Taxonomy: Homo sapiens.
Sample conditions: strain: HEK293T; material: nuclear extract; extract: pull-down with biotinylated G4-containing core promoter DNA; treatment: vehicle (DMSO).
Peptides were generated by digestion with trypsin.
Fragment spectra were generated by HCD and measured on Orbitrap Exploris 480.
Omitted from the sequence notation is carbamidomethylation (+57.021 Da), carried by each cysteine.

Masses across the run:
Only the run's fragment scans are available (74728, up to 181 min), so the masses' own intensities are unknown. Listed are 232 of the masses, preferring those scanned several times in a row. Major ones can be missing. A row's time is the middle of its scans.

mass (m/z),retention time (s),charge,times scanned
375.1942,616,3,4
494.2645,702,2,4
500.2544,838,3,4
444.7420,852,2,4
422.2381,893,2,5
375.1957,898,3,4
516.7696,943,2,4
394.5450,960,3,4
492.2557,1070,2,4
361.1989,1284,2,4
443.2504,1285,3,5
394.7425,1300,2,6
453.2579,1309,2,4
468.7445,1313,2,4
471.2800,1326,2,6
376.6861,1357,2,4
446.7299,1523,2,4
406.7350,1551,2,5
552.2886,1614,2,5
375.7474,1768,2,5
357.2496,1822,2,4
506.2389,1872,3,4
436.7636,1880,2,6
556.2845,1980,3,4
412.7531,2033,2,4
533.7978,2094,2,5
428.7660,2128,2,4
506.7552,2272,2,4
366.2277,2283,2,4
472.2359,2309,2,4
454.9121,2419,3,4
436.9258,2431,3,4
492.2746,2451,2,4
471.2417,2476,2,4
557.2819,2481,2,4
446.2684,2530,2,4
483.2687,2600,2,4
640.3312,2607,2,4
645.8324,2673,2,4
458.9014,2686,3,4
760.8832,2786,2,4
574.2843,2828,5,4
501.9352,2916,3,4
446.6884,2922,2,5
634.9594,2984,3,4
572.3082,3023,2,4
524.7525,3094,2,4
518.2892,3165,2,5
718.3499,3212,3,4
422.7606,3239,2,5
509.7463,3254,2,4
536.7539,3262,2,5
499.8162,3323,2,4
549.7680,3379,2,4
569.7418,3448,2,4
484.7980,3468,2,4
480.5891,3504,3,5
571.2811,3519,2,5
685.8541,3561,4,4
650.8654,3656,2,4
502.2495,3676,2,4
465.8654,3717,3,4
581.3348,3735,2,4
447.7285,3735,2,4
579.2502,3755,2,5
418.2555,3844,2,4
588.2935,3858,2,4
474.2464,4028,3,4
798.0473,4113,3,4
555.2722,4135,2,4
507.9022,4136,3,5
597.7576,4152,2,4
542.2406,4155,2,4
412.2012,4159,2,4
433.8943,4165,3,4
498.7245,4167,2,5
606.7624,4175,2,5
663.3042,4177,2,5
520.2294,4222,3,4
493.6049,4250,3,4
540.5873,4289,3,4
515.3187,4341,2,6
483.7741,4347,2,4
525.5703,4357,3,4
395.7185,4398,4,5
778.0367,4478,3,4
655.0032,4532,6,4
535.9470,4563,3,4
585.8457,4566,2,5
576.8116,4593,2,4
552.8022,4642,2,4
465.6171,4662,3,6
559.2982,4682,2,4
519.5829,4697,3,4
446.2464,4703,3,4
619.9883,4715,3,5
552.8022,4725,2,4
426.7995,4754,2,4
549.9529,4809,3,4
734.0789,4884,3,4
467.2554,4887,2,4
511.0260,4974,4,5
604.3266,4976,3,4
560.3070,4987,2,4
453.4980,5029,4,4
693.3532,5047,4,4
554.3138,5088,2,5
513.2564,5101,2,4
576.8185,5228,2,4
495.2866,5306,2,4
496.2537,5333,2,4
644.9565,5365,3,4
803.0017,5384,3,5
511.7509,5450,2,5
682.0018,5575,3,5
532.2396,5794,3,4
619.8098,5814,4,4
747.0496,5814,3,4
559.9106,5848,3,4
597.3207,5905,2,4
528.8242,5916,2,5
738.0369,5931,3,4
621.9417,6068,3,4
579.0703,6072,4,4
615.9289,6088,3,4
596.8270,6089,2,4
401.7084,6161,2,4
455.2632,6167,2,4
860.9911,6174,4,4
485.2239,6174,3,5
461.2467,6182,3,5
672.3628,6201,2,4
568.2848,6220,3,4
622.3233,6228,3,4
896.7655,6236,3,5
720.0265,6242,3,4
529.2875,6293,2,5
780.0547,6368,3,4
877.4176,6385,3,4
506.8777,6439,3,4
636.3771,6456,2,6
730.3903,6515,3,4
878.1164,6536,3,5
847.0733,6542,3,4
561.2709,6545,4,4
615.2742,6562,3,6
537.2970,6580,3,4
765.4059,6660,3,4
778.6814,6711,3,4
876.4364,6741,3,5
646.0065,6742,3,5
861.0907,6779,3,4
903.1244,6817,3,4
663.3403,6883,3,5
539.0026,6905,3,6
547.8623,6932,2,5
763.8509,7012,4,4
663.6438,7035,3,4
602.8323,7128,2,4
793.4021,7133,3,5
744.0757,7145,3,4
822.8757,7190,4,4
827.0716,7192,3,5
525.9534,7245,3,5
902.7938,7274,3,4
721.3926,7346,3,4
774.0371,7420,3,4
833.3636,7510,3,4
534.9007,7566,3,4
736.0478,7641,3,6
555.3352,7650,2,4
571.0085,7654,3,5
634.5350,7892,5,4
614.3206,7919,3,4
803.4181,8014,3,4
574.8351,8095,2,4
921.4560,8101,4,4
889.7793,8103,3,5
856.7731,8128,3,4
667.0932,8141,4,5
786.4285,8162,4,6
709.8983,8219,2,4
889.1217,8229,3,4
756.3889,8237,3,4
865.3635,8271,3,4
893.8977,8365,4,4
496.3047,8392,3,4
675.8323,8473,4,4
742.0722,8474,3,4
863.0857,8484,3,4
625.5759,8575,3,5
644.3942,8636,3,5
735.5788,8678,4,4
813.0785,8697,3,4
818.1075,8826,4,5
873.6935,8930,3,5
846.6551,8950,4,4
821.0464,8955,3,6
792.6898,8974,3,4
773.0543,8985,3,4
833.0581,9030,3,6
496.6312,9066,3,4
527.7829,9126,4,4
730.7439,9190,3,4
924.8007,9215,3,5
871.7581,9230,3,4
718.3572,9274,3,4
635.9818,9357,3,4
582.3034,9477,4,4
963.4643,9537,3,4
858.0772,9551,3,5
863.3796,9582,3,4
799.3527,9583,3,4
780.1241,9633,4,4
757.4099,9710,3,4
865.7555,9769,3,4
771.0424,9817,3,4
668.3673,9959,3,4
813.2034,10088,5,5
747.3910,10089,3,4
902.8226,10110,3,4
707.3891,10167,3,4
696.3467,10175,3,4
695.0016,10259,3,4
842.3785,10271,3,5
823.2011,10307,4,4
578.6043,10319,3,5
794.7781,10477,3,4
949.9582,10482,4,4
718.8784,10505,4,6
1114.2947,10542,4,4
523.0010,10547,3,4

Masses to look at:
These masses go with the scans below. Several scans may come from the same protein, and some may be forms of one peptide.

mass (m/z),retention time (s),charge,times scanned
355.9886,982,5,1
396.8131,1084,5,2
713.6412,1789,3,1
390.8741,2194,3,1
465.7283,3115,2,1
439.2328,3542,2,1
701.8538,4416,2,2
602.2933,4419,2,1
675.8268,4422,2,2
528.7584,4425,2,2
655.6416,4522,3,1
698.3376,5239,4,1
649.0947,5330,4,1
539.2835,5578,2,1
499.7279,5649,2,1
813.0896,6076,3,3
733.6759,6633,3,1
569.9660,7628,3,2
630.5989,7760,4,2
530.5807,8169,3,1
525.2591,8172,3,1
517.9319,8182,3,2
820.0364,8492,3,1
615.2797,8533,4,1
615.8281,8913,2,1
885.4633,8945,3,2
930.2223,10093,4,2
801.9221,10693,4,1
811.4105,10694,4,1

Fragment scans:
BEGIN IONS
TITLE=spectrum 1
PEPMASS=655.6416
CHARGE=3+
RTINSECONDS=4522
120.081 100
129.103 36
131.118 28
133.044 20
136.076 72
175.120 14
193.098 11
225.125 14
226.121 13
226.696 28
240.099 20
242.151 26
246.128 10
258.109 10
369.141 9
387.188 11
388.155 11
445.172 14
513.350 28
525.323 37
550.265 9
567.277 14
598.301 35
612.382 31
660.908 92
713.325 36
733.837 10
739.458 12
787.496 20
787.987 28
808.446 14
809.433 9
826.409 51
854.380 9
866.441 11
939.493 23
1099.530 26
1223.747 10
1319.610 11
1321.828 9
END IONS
Best hit: LQQEFGYCILDGHQEK
Match confidence: near certain
From: DNA topoisomerase I, mitochondrial (TOP1MT, Q969P6)
Annotated peaks:
120.081 → imm(F)
129.103 → y1-H2O
133.044 → imm(C(cam))
136.076 → imm(Y)
225.125 → b2-NH3
240.099 → int. QE-H2O
242.151 → b2
258.109 → int. QE
387.188 → y3-NH3
550.265 → y9^2
598.301 → y5
713.325 → y6
733.837 → y12^2
826.409 → y7
939.493 → y8
1099.530 → y9
1319.610 → y11

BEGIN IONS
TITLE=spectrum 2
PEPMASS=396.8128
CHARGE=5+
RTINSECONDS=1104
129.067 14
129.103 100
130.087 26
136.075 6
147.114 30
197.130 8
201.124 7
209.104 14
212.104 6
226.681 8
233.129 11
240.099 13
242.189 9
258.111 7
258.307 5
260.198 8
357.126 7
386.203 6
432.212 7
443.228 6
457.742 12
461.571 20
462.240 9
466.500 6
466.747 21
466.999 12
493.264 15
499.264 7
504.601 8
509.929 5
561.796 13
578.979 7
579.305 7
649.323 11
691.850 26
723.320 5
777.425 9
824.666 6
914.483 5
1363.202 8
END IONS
Best hit: VEQLKPYHAHKEEMIK
Match confidence: near certain
From: Cytokine-like nuclear factor N-PAC (GLYR1, Q49A26)
Annotated peaks:
129.103 → y1-H2O
130.087 → y1-NH3
136.075 → imm(Y)
147.114 → y1
201.124 → a2
242.189 → y2-H2O
260.198 → y2
457.742 → y7^2
461.571 → y11^3
493.264 → y8^2
561.796 → y9^2
649.323 → y5
691.850 → y11^2
777.425 → y6
914.483 → y7

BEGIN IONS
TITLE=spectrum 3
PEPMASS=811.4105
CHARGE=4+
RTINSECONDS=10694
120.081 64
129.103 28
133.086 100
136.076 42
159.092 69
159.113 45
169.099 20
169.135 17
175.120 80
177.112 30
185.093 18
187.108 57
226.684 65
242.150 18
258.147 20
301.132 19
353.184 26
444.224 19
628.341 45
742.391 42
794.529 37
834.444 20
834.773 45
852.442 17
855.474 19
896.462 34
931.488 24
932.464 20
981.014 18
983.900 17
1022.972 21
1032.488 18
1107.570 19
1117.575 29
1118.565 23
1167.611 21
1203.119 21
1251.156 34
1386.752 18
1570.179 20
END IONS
Best hit: SVAWNPSPAVCLVAAAVEDSVLLLNPALGDR + a calcium ion in place of two protons (+37.947 Da) (site open)
Match confidence: toss-up
From: Ribosome biogenesis protein BOP1 (BOP1, Q14137), if the peptide is right
Annotated peaks:
159.092 → imm(W)
159.113 → a2
169.099 → b2-H2O
175.120 → y1
185.093 → int. PS
187.108 → b2
242.150 → int. VAA
258.147 → b3
301.132 → int. WN
353.184 → int. PSPA
444.224 → b4
628.341 → y6
742.391 → y7
855.474 → y8
931.488 → y18^2
981.014 → y19^2
1117.575 → y21^2
1251.156 → y24^2

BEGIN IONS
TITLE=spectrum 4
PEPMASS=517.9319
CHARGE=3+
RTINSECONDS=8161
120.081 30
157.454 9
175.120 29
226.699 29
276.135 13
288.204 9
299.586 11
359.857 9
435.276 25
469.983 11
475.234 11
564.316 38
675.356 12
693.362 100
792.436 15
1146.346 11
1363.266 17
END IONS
Best hit: FQQAVDAVEEFLR
Match confidence: near certain
From: Cytokine-like nuclear factor N-PAC (GLYR1, Q49A26)
Annotated peaks:
120.081 → imm(F)
175.120 → y1
276.135 → b2
288.204 → y2
435.276 → y3
475.234 → b4
564.316 → y4
675.356 → y5-H2O
693.362 → y5
792.436 → y6

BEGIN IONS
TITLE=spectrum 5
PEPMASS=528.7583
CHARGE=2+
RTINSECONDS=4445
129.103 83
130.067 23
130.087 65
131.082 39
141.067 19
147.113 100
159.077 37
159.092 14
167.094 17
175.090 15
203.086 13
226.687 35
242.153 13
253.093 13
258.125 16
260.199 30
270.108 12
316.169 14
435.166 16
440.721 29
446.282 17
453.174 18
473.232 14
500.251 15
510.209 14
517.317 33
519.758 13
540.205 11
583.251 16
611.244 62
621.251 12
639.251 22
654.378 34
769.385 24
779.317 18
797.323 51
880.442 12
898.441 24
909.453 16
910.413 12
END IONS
Best hit: GTEDHAWIK
Match confidence: near certain
From: Cytokine-like nuclear factor N-PAC (GLYR1, Q49A26)
Annotated peaks:
129.103 → y1-H2O
130.087 → y1-NH3
131.082 → a2
141.067 → b2-H2O
147.113 → y1
159.077 → b2
159.092 → imm(W)
253.093 → int. DH
258.125 → int. AW
260.199 → y2
270.108 → b3-H2O
440.721 → y7-H2O^2
446.282 → y3
453.174 → int. EDHA
500.251 → y8^2
510.209 → int. DHAW
517.317 → y4
519.758 → parent-H2O^2
540.205 → b5
583.251 → a6
611.244 → b6
654.378 → y5
779.317 → b7-H2O
797.323 → b7
880.442 → y7-H2O
898.441 → y7
910.413 → b8

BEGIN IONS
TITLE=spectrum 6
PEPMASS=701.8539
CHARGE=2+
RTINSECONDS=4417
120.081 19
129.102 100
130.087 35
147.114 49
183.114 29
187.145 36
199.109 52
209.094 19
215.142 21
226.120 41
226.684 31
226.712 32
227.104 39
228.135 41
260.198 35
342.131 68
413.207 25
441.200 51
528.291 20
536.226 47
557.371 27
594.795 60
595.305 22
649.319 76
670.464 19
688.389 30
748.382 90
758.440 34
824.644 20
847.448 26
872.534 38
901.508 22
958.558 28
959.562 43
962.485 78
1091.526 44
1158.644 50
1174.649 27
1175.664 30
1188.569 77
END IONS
Best hit: ITPEDVVINCSR
Match confidence: near certain
From: DNA topoisomerase I, mitochondrial (TOP1MT, Q969P6)
Annotated peaks:
187.145 → a2
215.142 → b2
342.131 → int. PED
441.200 → int. PEDV
536.226 → y4
594.795 → y10^2
649.319 → y5
748.382 → y6
847.448 → y7
962.485 → y8
1091.526 → y9
1188.569 → y10

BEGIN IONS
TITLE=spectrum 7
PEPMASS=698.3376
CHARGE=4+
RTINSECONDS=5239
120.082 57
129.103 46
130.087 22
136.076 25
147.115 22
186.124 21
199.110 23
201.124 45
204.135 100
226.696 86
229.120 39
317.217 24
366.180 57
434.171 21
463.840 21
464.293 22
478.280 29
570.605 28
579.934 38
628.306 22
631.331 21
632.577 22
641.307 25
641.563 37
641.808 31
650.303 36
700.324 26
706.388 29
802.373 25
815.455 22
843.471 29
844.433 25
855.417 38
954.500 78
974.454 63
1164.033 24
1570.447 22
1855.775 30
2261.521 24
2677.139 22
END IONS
Best hit: VEHVQLHPEADGCQHVVEFDFLGK
Match confidence: near certain
From: DNA topoisomerase I, mitochondrial (TOP1MT, Q969P6)
Annotated peaks:
120.082 → imm(F)
129.103 → y1-H2O
130.087 → y1-NH3
147.115 → y1
186.124 → y2-H2O
201.124 → a2
204.135 → y2
229.120 → b2
317.217 → y3
366.180 → b3
464.293 → y4
478.280 → int. HVQL
579.934 → b15^3
628.306 → b11^2
706.388 → b6
855.417 → y7
954.500 → y8
974.454 → y17^2
1164.033 → b20^2

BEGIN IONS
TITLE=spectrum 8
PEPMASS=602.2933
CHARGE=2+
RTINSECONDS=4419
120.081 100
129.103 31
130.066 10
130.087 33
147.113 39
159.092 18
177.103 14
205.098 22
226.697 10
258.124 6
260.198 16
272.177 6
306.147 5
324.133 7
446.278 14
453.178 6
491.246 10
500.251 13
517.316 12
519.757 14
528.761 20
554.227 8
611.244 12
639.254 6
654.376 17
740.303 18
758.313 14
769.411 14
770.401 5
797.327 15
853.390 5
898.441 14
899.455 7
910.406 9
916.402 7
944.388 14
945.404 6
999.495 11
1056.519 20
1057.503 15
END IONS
Relative to scan 5, the neutral mass is about 147.07 Da heavier. Recurring here: scan 5's y1, y2, y3, y4, y5, y7 and y8^2. Shifted by that mass: that scan's b2 to 306.147 (b3 here), b6 to 758.313 (b7 here), b7 to 944.388 (b8 here).
Best hit: FGTEDHAWIK
Match confidence: near certain
From: Cytokine-like nuclear factor N-PAC (GLYR1, Q49A26)
Annotated peaks:
120.081 → imm(F)
129.103 → y1-H2O
130.087 → y1-NH3
147.113 → y1
159.092 → imm(W)
177.103 → a2
205.098 → b2
258.124 → int. AW
260.198 → y2
306.147 → b3
324.133 → int. DHA
446.278 → y3
453.178 → int. EDHA
491.246 → y8-H2O^2
500.251 → y8^2
517.316 → y4
519.757 → y9-H2O^2
528.761 → y9^2
654.376 → y5
740.303 → b7-H2O
758.313 → b7
898.441 → y7
916.402 → a8
944.388 → b8
999.495 → y8
1056.519 → y9

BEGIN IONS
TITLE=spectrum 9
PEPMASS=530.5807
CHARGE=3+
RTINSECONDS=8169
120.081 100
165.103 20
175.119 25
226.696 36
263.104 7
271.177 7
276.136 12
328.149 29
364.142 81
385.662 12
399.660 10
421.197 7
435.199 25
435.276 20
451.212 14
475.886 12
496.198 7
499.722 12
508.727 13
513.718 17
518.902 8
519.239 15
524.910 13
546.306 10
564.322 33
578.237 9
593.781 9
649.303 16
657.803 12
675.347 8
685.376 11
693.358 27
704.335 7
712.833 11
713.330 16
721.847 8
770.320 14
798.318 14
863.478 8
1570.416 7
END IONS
Against scan 4, the neutral mass is about 37.95 Da heavier. Recurring here: scan 4's b2, y1, y3, y4 and y5.
Best hit: FQQAVDAVEEFLR plus a calcium ion in place of two protons (+37.947 Da), site not determined
Match confidence: very likely
From: Cytokine-like nuclear factor N-PAC (GLYR1, Q49A26)
Annotated peaks:
120.081 → imm(F)
175.119 → y1
271.177 → y2-NH3
276.136 → b2
435.276 → y3
499.722 → y8-H2O^2
508.727 → y8^2
524.910 → parent-NH3^3
546.306 → y4-H2O
564.322 → y4
593.781 → y10^2
649.303 → y11-NH3^2
657.803 → y11^2
675.347 → y5-H2O
693.358 → y5
712.833 → y12-H2O^2
713.330 → y12-NH3^2
721.847 → y12^2
770.320 → a7
798.318 → b7
863.478 → y7

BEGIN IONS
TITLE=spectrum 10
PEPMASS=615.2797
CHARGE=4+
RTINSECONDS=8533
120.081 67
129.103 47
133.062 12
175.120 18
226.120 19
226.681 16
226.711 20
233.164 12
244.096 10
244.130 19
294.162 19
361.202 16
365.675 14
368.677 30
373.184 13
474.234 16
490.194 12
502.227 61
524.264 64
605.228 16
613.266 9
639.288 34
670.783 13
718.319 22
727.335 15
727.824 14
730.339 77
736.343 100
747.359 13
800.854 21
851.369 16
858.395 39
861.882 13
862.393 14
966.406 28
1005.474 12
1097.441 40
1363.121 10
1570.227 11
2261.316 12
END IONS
Best hit: TRDELDQFLDKMDDPDYWR
Match confidence: near certain
From: Ribosome biogenesis protein BOP1 (BOP1, Q14137)
Annotated peaks:
120.081 → imm(F)
175.120 → y1
244.130 → int. DK
361.202 → y2
365.675 → b6^2
368.677 → y5^2
373.184 → b3
474.234 → a4
490.194 → int. DKMD
502.227 → b4
524.264 → y3
613.266 → y9^2
639.288 → y4
670.783 → y10^2
718.319 → y5-H2O
727.335 → y11^2
730.339 → b6
736.343 → y5
800.854 → y12^2
851.369 → y6
858.395 → b7
861.882 → b14^2
966.406 → y7
1005.474 → b8
1097.441 → y8

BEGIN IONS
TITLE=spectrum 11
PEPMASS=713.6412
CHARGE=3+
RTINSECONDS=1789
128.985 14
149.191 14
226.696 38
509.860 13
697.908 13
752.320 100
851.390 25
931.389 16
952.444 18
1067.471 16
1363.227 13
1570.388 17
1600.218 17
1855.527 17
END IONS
Best hit: AGNEKEDGEAADTVGCCSLR
Match confidence: toss-up
From: DNA topoisomerase I, mitochondrial (TOP1MT, Q969P6), if the peptide is right
Annotated peaks:
752.320 → y6
851.390 → y7
952.444 → y8
1067.471 → y9

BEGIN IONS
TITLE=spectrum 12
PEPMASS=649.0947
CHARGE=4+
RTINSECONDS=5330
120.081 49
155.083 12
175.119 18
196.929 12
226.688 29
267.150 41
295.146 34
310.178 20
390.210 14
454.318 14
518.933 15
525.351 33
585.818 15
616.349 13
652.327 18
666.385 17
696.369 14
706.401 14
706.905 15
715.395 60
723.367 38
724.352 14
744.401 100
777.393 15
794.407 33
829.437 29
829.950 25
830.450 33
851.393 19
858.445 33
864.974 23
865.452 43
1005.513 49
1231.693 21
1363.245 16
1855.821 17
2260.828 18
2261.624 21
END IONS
Best hit: RLAIALGDAVNHPTPMAAAANEVYK
Match confidence: very likely
From: Cytokine-like nuclear factor N-PAC (GLYR1, Q49A26)
Annotated peaks:
310.178 → y2
454.318 → b4
525.351 → b5
616.349 → b12^2
652.327 → y5
706.401 → b14-H2O^2
706.905 → b14-H2O^2+i
715.395 → b14^2
723.367 → y6
777.393 → y7-NH3
794.407 → y7
829.437 → b16^2
864.974 → b17^2
865.452 → y8
1231.693 → b12

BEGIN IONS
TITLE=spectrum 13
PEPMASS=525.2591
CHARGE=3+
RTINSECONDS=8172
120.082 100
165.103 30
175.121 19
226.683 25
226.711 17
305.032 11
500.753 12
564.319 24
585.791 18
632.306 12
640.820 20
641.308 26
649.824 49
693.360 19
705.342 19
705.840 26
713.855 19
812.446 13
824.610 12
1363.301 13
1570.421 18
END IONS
Compared with scan 4, this peptide measures about 21.98 Da heavier. The peaks in common include scan 4's y1, y4 and y5.
Best hit: FQQAVDAVEEFLR, carrying a sodium ion in place of a proton (+21.982 Da) at an undetermined site
Match confidence: very likely
From: Cytokine-like nuclear factor N-PAC (GLYR1, Q49A26)
Annotated peaks:
120.082 → imm(F)
175.121 → y1
564.319 → y4
585.791 → y10^2
640.820 → y11-H2O^2
641.308 → y11-NH3^2
649.824 → y11^2
693.360 → y5
705.342 → y12-NH3^2
705.840 → y12-NH3^2+i
713.855 → y12^2

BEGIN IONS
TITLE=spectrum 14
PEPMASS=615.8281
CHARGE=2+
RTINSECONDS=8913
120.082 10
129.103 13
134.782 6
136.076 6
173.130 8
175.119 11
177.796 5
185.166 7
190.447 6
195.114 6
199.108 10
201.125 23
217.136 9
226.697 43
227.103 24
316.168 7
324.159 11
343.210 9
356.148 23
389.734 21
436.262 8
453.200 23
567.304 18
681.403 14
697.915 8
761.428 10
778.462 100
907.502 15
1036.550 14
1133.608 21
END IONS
Best hit: PPEEPPLQPAR
Match confidence: near certain
From: Ribosome biogenesis protein BOP1 (BOP1, Q14137)
Annotated peaks:
175.119 → y1
195.114 → b2
199.108 → int. PE-CO
227.103 → int. PE
324.159 → b3
343.210 → y3
356.148 → int. PEE
389.734 → y7^2
453.200 → b4
567.304 → y10^2
681.403 → y6
761.428 → y7-NH3
778.462 → y7
907.502 → y8
1036.550 → y9
1133.608 → y10

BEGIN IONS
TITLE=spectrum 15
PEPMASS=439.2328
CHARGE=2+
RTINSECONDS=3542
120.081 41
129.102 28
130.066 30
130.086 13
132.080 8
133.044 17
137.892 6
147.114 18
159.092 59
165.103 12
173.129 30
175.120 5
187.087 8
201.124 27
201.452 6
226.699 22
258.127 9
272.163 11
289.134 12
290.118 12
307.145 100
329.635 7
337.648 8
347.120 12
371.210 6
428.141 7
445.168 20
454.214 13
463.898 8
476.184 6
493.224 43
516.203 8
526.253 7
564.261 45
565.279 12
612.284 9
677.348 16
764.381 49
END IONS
Best hit: ISIAWCK
Match confidence: near certain
From: DNA topoisomerase I, mitochondrial (TOP1MT, Q969P6)
Annotated peaks:
129.102 → y1-H2O
130.086 → y1-NH3
133.044 → imm(C(cam))
147.114 → y1
159.092 → imm(W)
173.129 → a2
201.124 → b2
258.127 → int. AW
272.163 → int. SIA
289.134 → y2-H2O
290.118 → y2-NH3
307.145 → y2
347.120 → int. WC
371.210 → int. IAW
493.224 → y3
564.261 → y4
677.348 → y5
764.381 → y6
Further peaks fit a co-eluting peptide: CFHAWSAFCK (3+, m/z 438.52): b3 445.168, y3 454.214, b4 516.203, y5 612.284

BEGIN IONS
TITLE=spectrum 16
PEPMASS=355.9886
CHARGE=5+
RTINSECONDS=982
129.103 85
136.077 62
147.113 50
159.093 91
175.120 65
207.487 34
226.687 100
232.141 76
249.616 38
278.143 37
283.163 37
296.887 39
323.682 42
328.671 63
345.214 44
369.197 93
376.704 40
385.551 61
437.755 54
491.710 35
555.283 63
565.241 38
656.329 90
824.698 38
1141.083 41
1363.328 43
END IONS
Best hit: ICHGKPVTQVTWHGR
Match confidence: very likely
From: Ribosome biogenesis protein BOP1 (BOP1, Q14137)
Annotated peaks:
159.093 → imm(W)
175.120 → y1
232.141 → y2
278.143 → y4^2
328.671 → y5^2
369.197 → y3
555.283 → y4
656.329 → y5

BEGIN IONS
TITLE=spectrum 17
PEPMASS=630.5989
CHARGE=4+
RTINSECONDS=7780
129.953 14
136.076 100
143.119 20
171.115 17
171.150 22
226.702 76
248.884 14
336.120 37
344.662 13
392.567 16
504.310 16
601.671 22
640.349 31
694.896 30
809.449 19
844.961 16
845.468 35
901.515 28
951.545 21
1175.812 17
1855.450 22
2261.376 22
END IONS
Best hit: GDYLAVVLATQGHTQVLIHQLSR
Match confidence: very likely
From: Ribosome biogenesis protein BOP1 (BOP1, Q14137)
Annotated peaks:
136.076 → imm(Y)
143.119 → int. AV-CO
171.115 → int. AV
336.120 → b3
640.349 → y5
694.896 → y12^2
809.449 → y14^2
844.961 → y15^2
901.515 → y16^2

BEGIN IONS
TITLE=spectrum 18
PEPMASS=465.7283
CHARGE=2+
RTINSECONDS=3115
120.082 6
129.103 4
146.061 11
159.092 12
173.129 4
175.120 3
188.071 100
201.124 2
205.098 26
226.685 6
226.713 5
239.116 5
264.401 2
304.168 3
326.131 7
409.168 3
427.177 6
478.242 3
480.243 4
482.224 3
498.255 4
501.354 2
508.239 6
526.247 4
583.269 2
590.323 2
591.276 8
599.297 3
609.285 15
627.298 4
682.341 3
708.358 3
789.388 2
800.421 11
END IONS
Best hit: MGHTVTVW
Match confidence: near certain
From: Cytokine-like nuclear factor N-PAC (GLYR1, Q49A26)
Annotated peaks:
159.092 → imm(W)
205.098 → y1
304.168 → y2
326.131 → b3
409.168 → b4-H2O
427.177 → b4
498.255 → a5
508.239 → b5-H2O
526.247 → b5
599.297 → a6
609.285 → b6-H2O
627.298 → b6
708.358 → b7-H2O

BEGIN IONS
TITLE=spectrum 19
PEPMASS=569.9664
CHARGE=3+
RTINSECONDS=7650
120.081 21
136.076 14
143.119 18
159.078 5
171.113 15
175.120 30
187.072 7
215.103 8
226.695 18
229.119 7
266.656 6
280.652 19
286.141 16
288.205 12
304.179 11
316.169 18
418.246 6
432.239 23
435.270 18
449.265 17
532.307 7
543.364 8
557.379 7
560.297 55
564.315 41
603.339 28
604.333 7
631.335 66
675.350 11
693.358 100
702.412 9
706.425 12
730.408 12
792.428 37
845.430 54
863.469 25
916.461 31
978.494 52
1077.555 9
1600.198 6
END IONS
Against scan 4, this peptide measures about 156.10 Da heavier. Recurring here: scan 4's y1, y2, y3, y4, y5 and y6. Shifted by that mass: scan 4's b2 to 432.239 (b3 here), b4 to 631.335 (b5 here).
Best hit: RFQQAVDAVEEFLR
Match confidence: near certain
From: Cytokine-like nuclear factor N-PAC (GLYR1, Q49A26)
Annotated peaks:
120.081 → imm(F)
143.119 → int. AV-CO
159.078 → int. DA-CO
171.113 → int. AV
175.120 → y1
187.072 → int. DA
215.103 → int. VD
229.119 → int. VE
280.652 → b4^2
286.141 → int. AVD
288.205 → y2
304.179 → b2
316.169 → b5^2
418.246 → y3-NH3
432.239 → b3
435.270 → y3
560.297 → b4
564.315 → y4
603.339 → a5
631.335 → b5
675.350 → y5-H2O
693.358 → y5
702.412 → a6
730.408 → b6
792.428 → y6
845.430 → b7
863.469 → y7
916.461 → b8
978.494 → y8
1077.555 → y9

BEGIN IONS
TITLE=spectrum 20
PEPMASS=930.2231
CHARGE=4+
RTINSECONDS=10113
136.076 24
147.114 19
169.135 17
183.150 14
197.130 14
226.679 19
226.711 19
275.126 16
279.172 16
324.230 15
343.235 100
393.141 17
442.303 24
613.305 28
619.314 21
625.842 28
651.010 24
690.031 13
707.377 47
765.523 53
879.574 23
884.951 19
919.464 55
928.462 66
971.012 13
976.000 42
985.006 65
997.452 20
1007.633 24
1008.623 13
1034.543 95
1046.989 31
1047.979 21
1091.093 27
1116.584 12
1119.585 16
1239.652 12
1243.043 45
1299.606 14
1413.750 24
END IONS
Best hit: YPLFASGSDDGSVIVCHGMVYNDLLQNPLLVPVK
Match confidence: very likely
From: Ribosome biogenesis protein BOP1 (BOP1, Q14137)
Annotated peaks:
136.076 → imm(Y)
147.114 → y1
324.230 → int. PLL
343.235 → y3
393.141 → int. YND
442.303 → y4
765.523 → y7
879.574 → y8
997.452 → b19^2
1007.633 → y9
1046.989 → b20^2
1243.043 → b23^2
1299.606 → b24^2

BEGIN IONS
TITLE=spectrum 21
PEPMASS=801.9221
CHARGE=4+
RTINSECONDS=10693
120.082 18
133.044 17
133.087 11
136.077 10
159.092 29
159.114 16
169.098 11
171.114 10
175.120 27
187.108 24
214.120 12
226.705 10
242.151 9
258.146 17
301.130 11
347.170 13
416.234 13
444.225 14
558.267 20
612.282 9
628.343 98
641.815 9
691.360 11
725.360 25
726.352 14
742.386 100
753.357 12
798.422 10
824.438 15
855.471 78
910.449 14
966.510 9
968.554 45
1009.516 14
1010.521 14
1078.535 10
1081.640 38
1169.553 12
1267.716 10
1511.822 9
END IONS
Best hit: SVAWNPSPAVCLVAAAVEDSVLLLNPALGDR
Match confidence: near certain
From: Ribosome biogenesis protein BOP1 (BOP1, Q14137)
Annotated peaks:
133.044 → imm(C(cam))
159.092 → imm(W)
159.114 → a2
169.098 → b2-H2O
171.114 → int. VA
175.120 → y1
187.108 → b2
214.120 → int. AAA
242.151 → int. VAA
258.146 → b3
301.130 → int. WN
347.170 → y3
416.234 → a4
444.225 → b4
558.267 → b5
612.282 → int. PSPAVC
628.343 → y6
725.360 → y7-NH3
742.386 → y7
855.471 → y8
910.449 → b9
968.554 → y9
1009.516 → b10
1010.521 → b10+i
1081.640 → y10
1169.553 → b11
1511.822 → y14

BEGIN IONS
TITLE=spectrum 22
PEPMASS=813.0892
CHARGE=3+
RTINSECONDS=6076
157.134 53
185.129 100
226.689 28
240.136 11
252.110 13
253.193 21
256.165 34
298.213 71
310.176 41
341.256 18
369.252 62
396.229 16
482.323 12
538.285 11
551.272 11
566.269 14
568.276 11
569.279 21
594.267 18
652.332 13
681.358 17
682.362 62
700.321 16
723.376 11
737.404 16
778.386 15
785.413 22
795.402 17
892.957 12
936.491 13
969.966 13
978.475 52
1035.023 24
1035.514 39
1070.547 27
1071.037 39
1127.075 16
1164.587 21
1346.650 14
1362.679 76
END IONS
Against scan 12, the neutral mass is about 156.10 Da lighter. Shared peaks include scan 12's y2, y5 and y6. Moved by the same mass: that scan's b4 to 298.213 (b3 here), b5 to 369.252 (b4 here).
Best hit: LAIALGDAVNHPTPMAAAANEVYK
Match confidence: very likely
From: Cytokine-like nuclear factor N-PAC (GLYR1, Q49A26)
Annotated peaks:
157.134 → a2
185.129 → b2
252.110 → int. NH
256.165 → int. AIA
298.213 → b3
310.176 → y2
341.256 → a4
369.252 → b4
538.285 → y4
569.279 → int. PTPMAA
652.332 → y5
723.376 → y6
936.491 → y9
969.966 → y19-NH3^2
978.475 → y19^2
1035.023 → y20^2
1070.547 → y21^2
1127.075 → y22^2
1164.587 → y11
1362.679 → y13

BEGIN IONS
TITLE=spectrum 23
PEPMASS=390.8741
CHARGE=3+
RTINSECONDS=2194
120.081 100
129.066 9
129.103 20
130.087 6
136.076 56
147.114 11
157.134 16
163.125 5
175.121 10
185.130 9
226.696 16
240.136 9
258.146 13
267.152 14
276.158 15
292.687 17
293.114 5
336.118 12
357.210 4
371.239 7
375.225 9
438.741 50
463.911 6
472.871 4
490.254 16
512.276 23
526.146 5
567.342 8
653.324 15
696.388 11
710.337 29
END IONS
Best hit: FFYEGRPVR
Match confidence: near certain
From: DNA topoisomerase I, mitochondrial (TOP1MT, Q969P6)
Annotated peaks:
120.081 → imm(F)
136.076 → imm(Y)
175.121 → y1
267.152 → a2
292.687 → y5^2
293.114 → int. YE
357.210 → y6^2
371.239 → y3
438.741 → y7^2
512.276 → y8^2
567.342 → y5-NH3
696.388 → y6-NH3

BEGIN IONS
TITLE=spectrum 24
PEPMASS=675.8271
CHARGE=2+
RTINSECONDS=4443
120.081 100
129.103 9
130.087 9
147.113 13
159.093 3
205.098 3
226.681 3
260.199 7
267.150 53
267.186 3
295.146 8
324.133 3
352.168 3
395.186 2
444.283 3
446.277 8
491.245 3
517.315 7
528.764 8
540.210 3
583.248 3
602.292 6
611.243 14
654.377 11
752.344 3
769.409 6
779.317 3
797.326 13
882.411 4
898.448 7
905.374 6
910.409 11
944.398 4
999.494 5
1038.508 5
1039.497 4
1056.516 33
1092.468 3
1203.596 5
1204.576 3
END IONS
Compared with scan 8, this peptide measures about 147.07 Da heavier. Recurring here: scan 8's y2, y3, y4, y5, y7, y8, y9 and y9^2. Shifted by that mass: scan 8's b2 to 352.168 (b3 here), b7 to 905.374 (b8 here).
Best hit: FFGTEDHAWIK
Match confidence: near certain
From: Cytokine-like nuclear factor N-PAC (GLYR1, Q49A26)
Annotated peaks:
120.081 → imm(F)
129.103 → y1-H2O
130.087 → y1-NH3
147.113 → y1
159.093 → imm(W)
205.098 → int. FG
260.199 → y2
267.150 → a2
295.146 → b2
324.133 → int. DHA
352.168 → b3
395.186 → int. HAW
446.277 → y3
491.245 → y8-H2O^2
517.315 → y4
528.764 → y9^2
602.292 → y10^2
654.377 → y5
769.409 → y6
898.448 → y7
905.374 → b8
999.494 → y8
1038.508 → y9-H2O
1039.497 → y9-NH3
1056.516 → y9
1203.596 → y10

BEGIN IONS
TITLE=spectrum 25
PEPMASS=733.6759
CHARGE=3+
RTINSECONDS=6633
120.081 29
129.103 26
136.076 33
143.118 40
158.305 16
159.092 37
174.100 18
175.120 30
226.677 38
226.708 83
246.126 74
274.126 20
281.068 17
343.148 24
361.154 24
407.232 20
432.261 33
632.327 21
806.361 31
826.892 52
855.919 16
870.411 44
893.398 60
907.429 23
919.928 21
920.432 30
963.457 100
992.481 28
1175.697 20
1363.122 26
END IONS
Best hit: none found

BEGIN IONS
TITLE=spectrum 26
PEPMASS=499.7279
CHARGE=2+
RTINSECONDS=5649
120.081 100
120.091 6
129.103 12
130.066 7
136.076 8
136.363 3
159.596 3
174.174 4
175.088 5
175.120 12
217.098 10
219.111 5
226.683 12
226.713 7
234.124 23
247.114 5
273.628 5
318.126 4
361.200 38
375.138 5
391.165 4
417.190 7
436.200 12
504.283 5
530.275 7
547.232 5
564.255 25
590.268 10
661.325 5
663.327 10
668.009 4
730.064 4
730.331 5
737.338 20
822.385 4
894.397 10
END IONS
Best hit: NFFNDWR
Match confidence: very likely
From: DNA topoisomerase I, mitochondrial (TOP1MT, Q969P6)
Annotated peaks:
120.081 → imm(F)
175.120 → y1
234.124 → a2
361.200 → y2
590.268 → y4
737.338 → y5

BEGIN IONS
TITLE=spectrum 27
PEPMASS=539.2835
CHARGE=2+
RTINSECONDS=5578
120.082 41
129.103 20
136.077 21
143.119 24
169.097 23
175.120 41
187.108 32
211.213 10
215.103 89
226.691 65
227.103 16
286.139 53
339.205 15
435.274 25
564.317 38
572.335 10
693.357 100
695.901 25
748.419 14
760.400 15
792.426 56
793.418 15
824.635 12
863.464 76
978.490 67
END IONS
Relative to scan 4, this peptide measures about 474.22 Da lighter. Recurring here: scan 4's y1, y3, y4, y5 and y6.
Best hit: VDAVEEFLR
Match confidence: near certain
From: Cytokine-like nuclear factor N-PAC (GLYR1, Q49A26)
Annotated peaks:
120.082 → imm(F)
175.120 → y1
187.108 → a2
215.103 → b2
286.139 → b3
435.274 → y3
564.317 → y4
693.357 → y5
792.426 → y6
863.464 → y7
978.490 → y8

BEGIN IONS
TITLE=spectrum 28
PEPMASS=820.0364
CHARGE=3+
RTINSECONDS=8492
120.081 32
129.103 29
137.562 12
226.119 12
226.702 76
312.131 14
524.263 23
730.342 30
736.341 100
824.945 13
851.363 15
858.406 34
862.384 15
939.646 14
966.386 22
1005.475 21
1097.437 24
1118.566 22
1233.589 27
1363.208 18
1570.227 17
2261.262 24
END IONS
The same neutral mass as scan 10, in a different charge state. Recurring here: scan 10's b6, b7, b8, y3, y5, y6, y7 and y8.
Best hit: TRDELDQFLDKMDDPDYWR
Match confidence: near certain
From: Ribosome biogenesis protein BOP1 (BOP1, Q14137)
Annotated peaks:
120.081 → imm(F)
524.263 → y3
730.342 → b6
736.341 → y5
851.363 → y6
858.406 → b7
966.386 → y7
1005.475 → b8
1097.437 → y8
1118.566 → b9
1233.589 → b10

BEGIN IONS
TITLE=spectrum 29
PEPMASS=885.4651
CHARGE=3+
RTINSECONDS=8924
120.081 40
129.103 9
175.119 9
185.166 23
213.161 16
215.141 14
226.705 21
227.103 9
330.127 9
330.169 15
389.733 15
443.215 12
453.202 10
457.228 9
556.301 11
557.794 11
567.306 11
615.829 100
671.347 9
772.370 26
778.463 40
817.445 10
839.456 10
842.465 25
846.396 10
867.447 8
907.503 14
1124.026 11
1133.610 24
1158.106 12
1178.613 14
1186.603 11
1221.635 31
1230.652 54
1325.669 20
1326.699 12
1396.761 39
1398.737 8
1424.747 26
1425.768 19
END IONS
Best hit: LVAGSTDQLLSAFVPPEEPPLQPAR + a sodium ion in place of a proton (+21.982 Da) (site open)
Match confidence: toss-up
From: Ribosome biogenesis protein BOP1 (BOP1, Q14137), if the peptide is right
Annotated peaks:
120.081 → imm(F)
175.119 → y1
185.166 → a2
213.161 → b2
227.103 → int. PE
389.733 → y7^2
453.202 → int. PPEE
567.306 → y10^2
615.829 → y11^2
778.463 → y7
907.503 → y8
1133.610 → y10
1178.613 → b12
1221.635 → y23^2
1230.652 → y11
1325.669 → b13
1396.761 → a14
1424.747 → b14

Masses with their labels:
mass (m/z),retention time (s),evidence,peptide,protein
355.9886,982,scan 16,ICHGKPVTQVTWHGR,BOP1
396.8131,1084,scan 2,VEQLKPYHAHKEEMIK,GLYR1
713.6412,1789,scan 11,AGNEKEDGEAADTVGCCSLR (uncertain),"TOP1MT, if the peptide is right"
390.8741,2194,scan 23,FFYEGRPVR,TOP1MT
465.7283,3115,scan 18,MGHTVTVW,GLYR1
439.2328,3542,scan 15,ISIAWCK,TOP1MT
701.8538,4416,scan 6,ITPEDVVINCSR,TOP1MT
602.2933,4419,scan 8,FGTEDHAWIK,GLYR1
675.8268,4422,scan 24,FFGTEDHAWIK,GLYR1
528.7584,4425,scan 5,GTEDHAWIK,GLYR1
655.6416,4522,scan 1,LQQEFGYCILDGHQEK,TOP1MT
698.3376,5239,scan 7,VEHVQLHPEADGCQHVVEFDFLGK,TOP1MT
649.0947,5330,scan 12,RLAIALGDAVNHPTPMAAAANEVYK,GLYR1
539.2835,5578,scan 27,VDAVEEFLR,GLYR1
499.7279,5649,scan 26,NFFNDWR,TOP1MT
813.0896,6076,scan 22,LAIALGDAVNHPTPMAAAANEVYK,GLYR1
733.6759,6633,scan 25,unassigned,-
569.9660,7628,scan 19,RFQQAVDAVEEFLR,GLYR1
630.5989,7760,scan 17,GDYLAVVLATQGHTQVLIHQLSR,BOP1
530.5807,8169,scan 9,"FQQAVDAVEEFLR plus a calcium ion in place of two protons (+37.947 Da), site not determined",GLYR1
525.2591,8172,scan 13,"FQQAVDAVEEFLR plus a sodium ion in place of a proton (+21.982 Da), site not determined",GLYR1
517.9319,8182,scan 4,FQQAVDAVEEFLR,GLYR1
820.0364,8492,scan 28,TRDELDQFLDKMDDPDYWR,BOP1
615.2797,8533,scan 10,TRDELDQFLDKMDDPDYWR,BOP1
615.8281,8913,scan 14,PPEEPPLQPAR,BOP1
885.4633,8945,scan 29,LVAGSTDQLLSAFVPPEEPPLQPAR + a sodium ion in place of a proton (+21.982 Da) (site open) (only a guess),"BOP1, if the peptide is right"
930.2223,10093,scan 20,YPLFASGSDDGSVIVCHGMVYNDLLQNPLLVPVK,BOP1
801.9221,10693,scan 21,SVAWNPSPAVCLVAAAVEDSVLLLNPALGDR,BOP1
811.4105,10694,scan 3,"SVAWNPSPAVCLVAAAVEDSVLLLNPALGDR plus a calcium ion in place of two protons (+37.947 Da), site not determined (only a guess)","BOP1, if the peptide is right"

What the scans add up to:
- Scans 1, 6, 7, 15, 23 and 26: 6 peptides of DNA topoisomerase I, mitochondrial (TOP1MT, Q969P6). These scans cover residues 76-84, 113-119, 170-185, 213-224, 345-368 and 564-570 of its 601 residues. Scan 11 may belong here too.
- Scans 2, 4, 5, 8, 9, 12, 13, 18, 19, 22, 24 and 27: 10 peptides of Cytokine-like nuclear factor N-PAC (GLYR1, Q49A26). These scans cover residues 46-72, 78-91, 289-296 and 508-532 of its 553 residues.
- Scans 10, 14, 16, 17, 20, 21 and 28: 6 peptides of Ribosome biogenesis protein BOP1 (BOP1, Q14137). These scans cover residues 165-183, 459-489, 504-514, 531-568 and 675-708 of its 746 residues. Scans 3 and 29 may belong here too.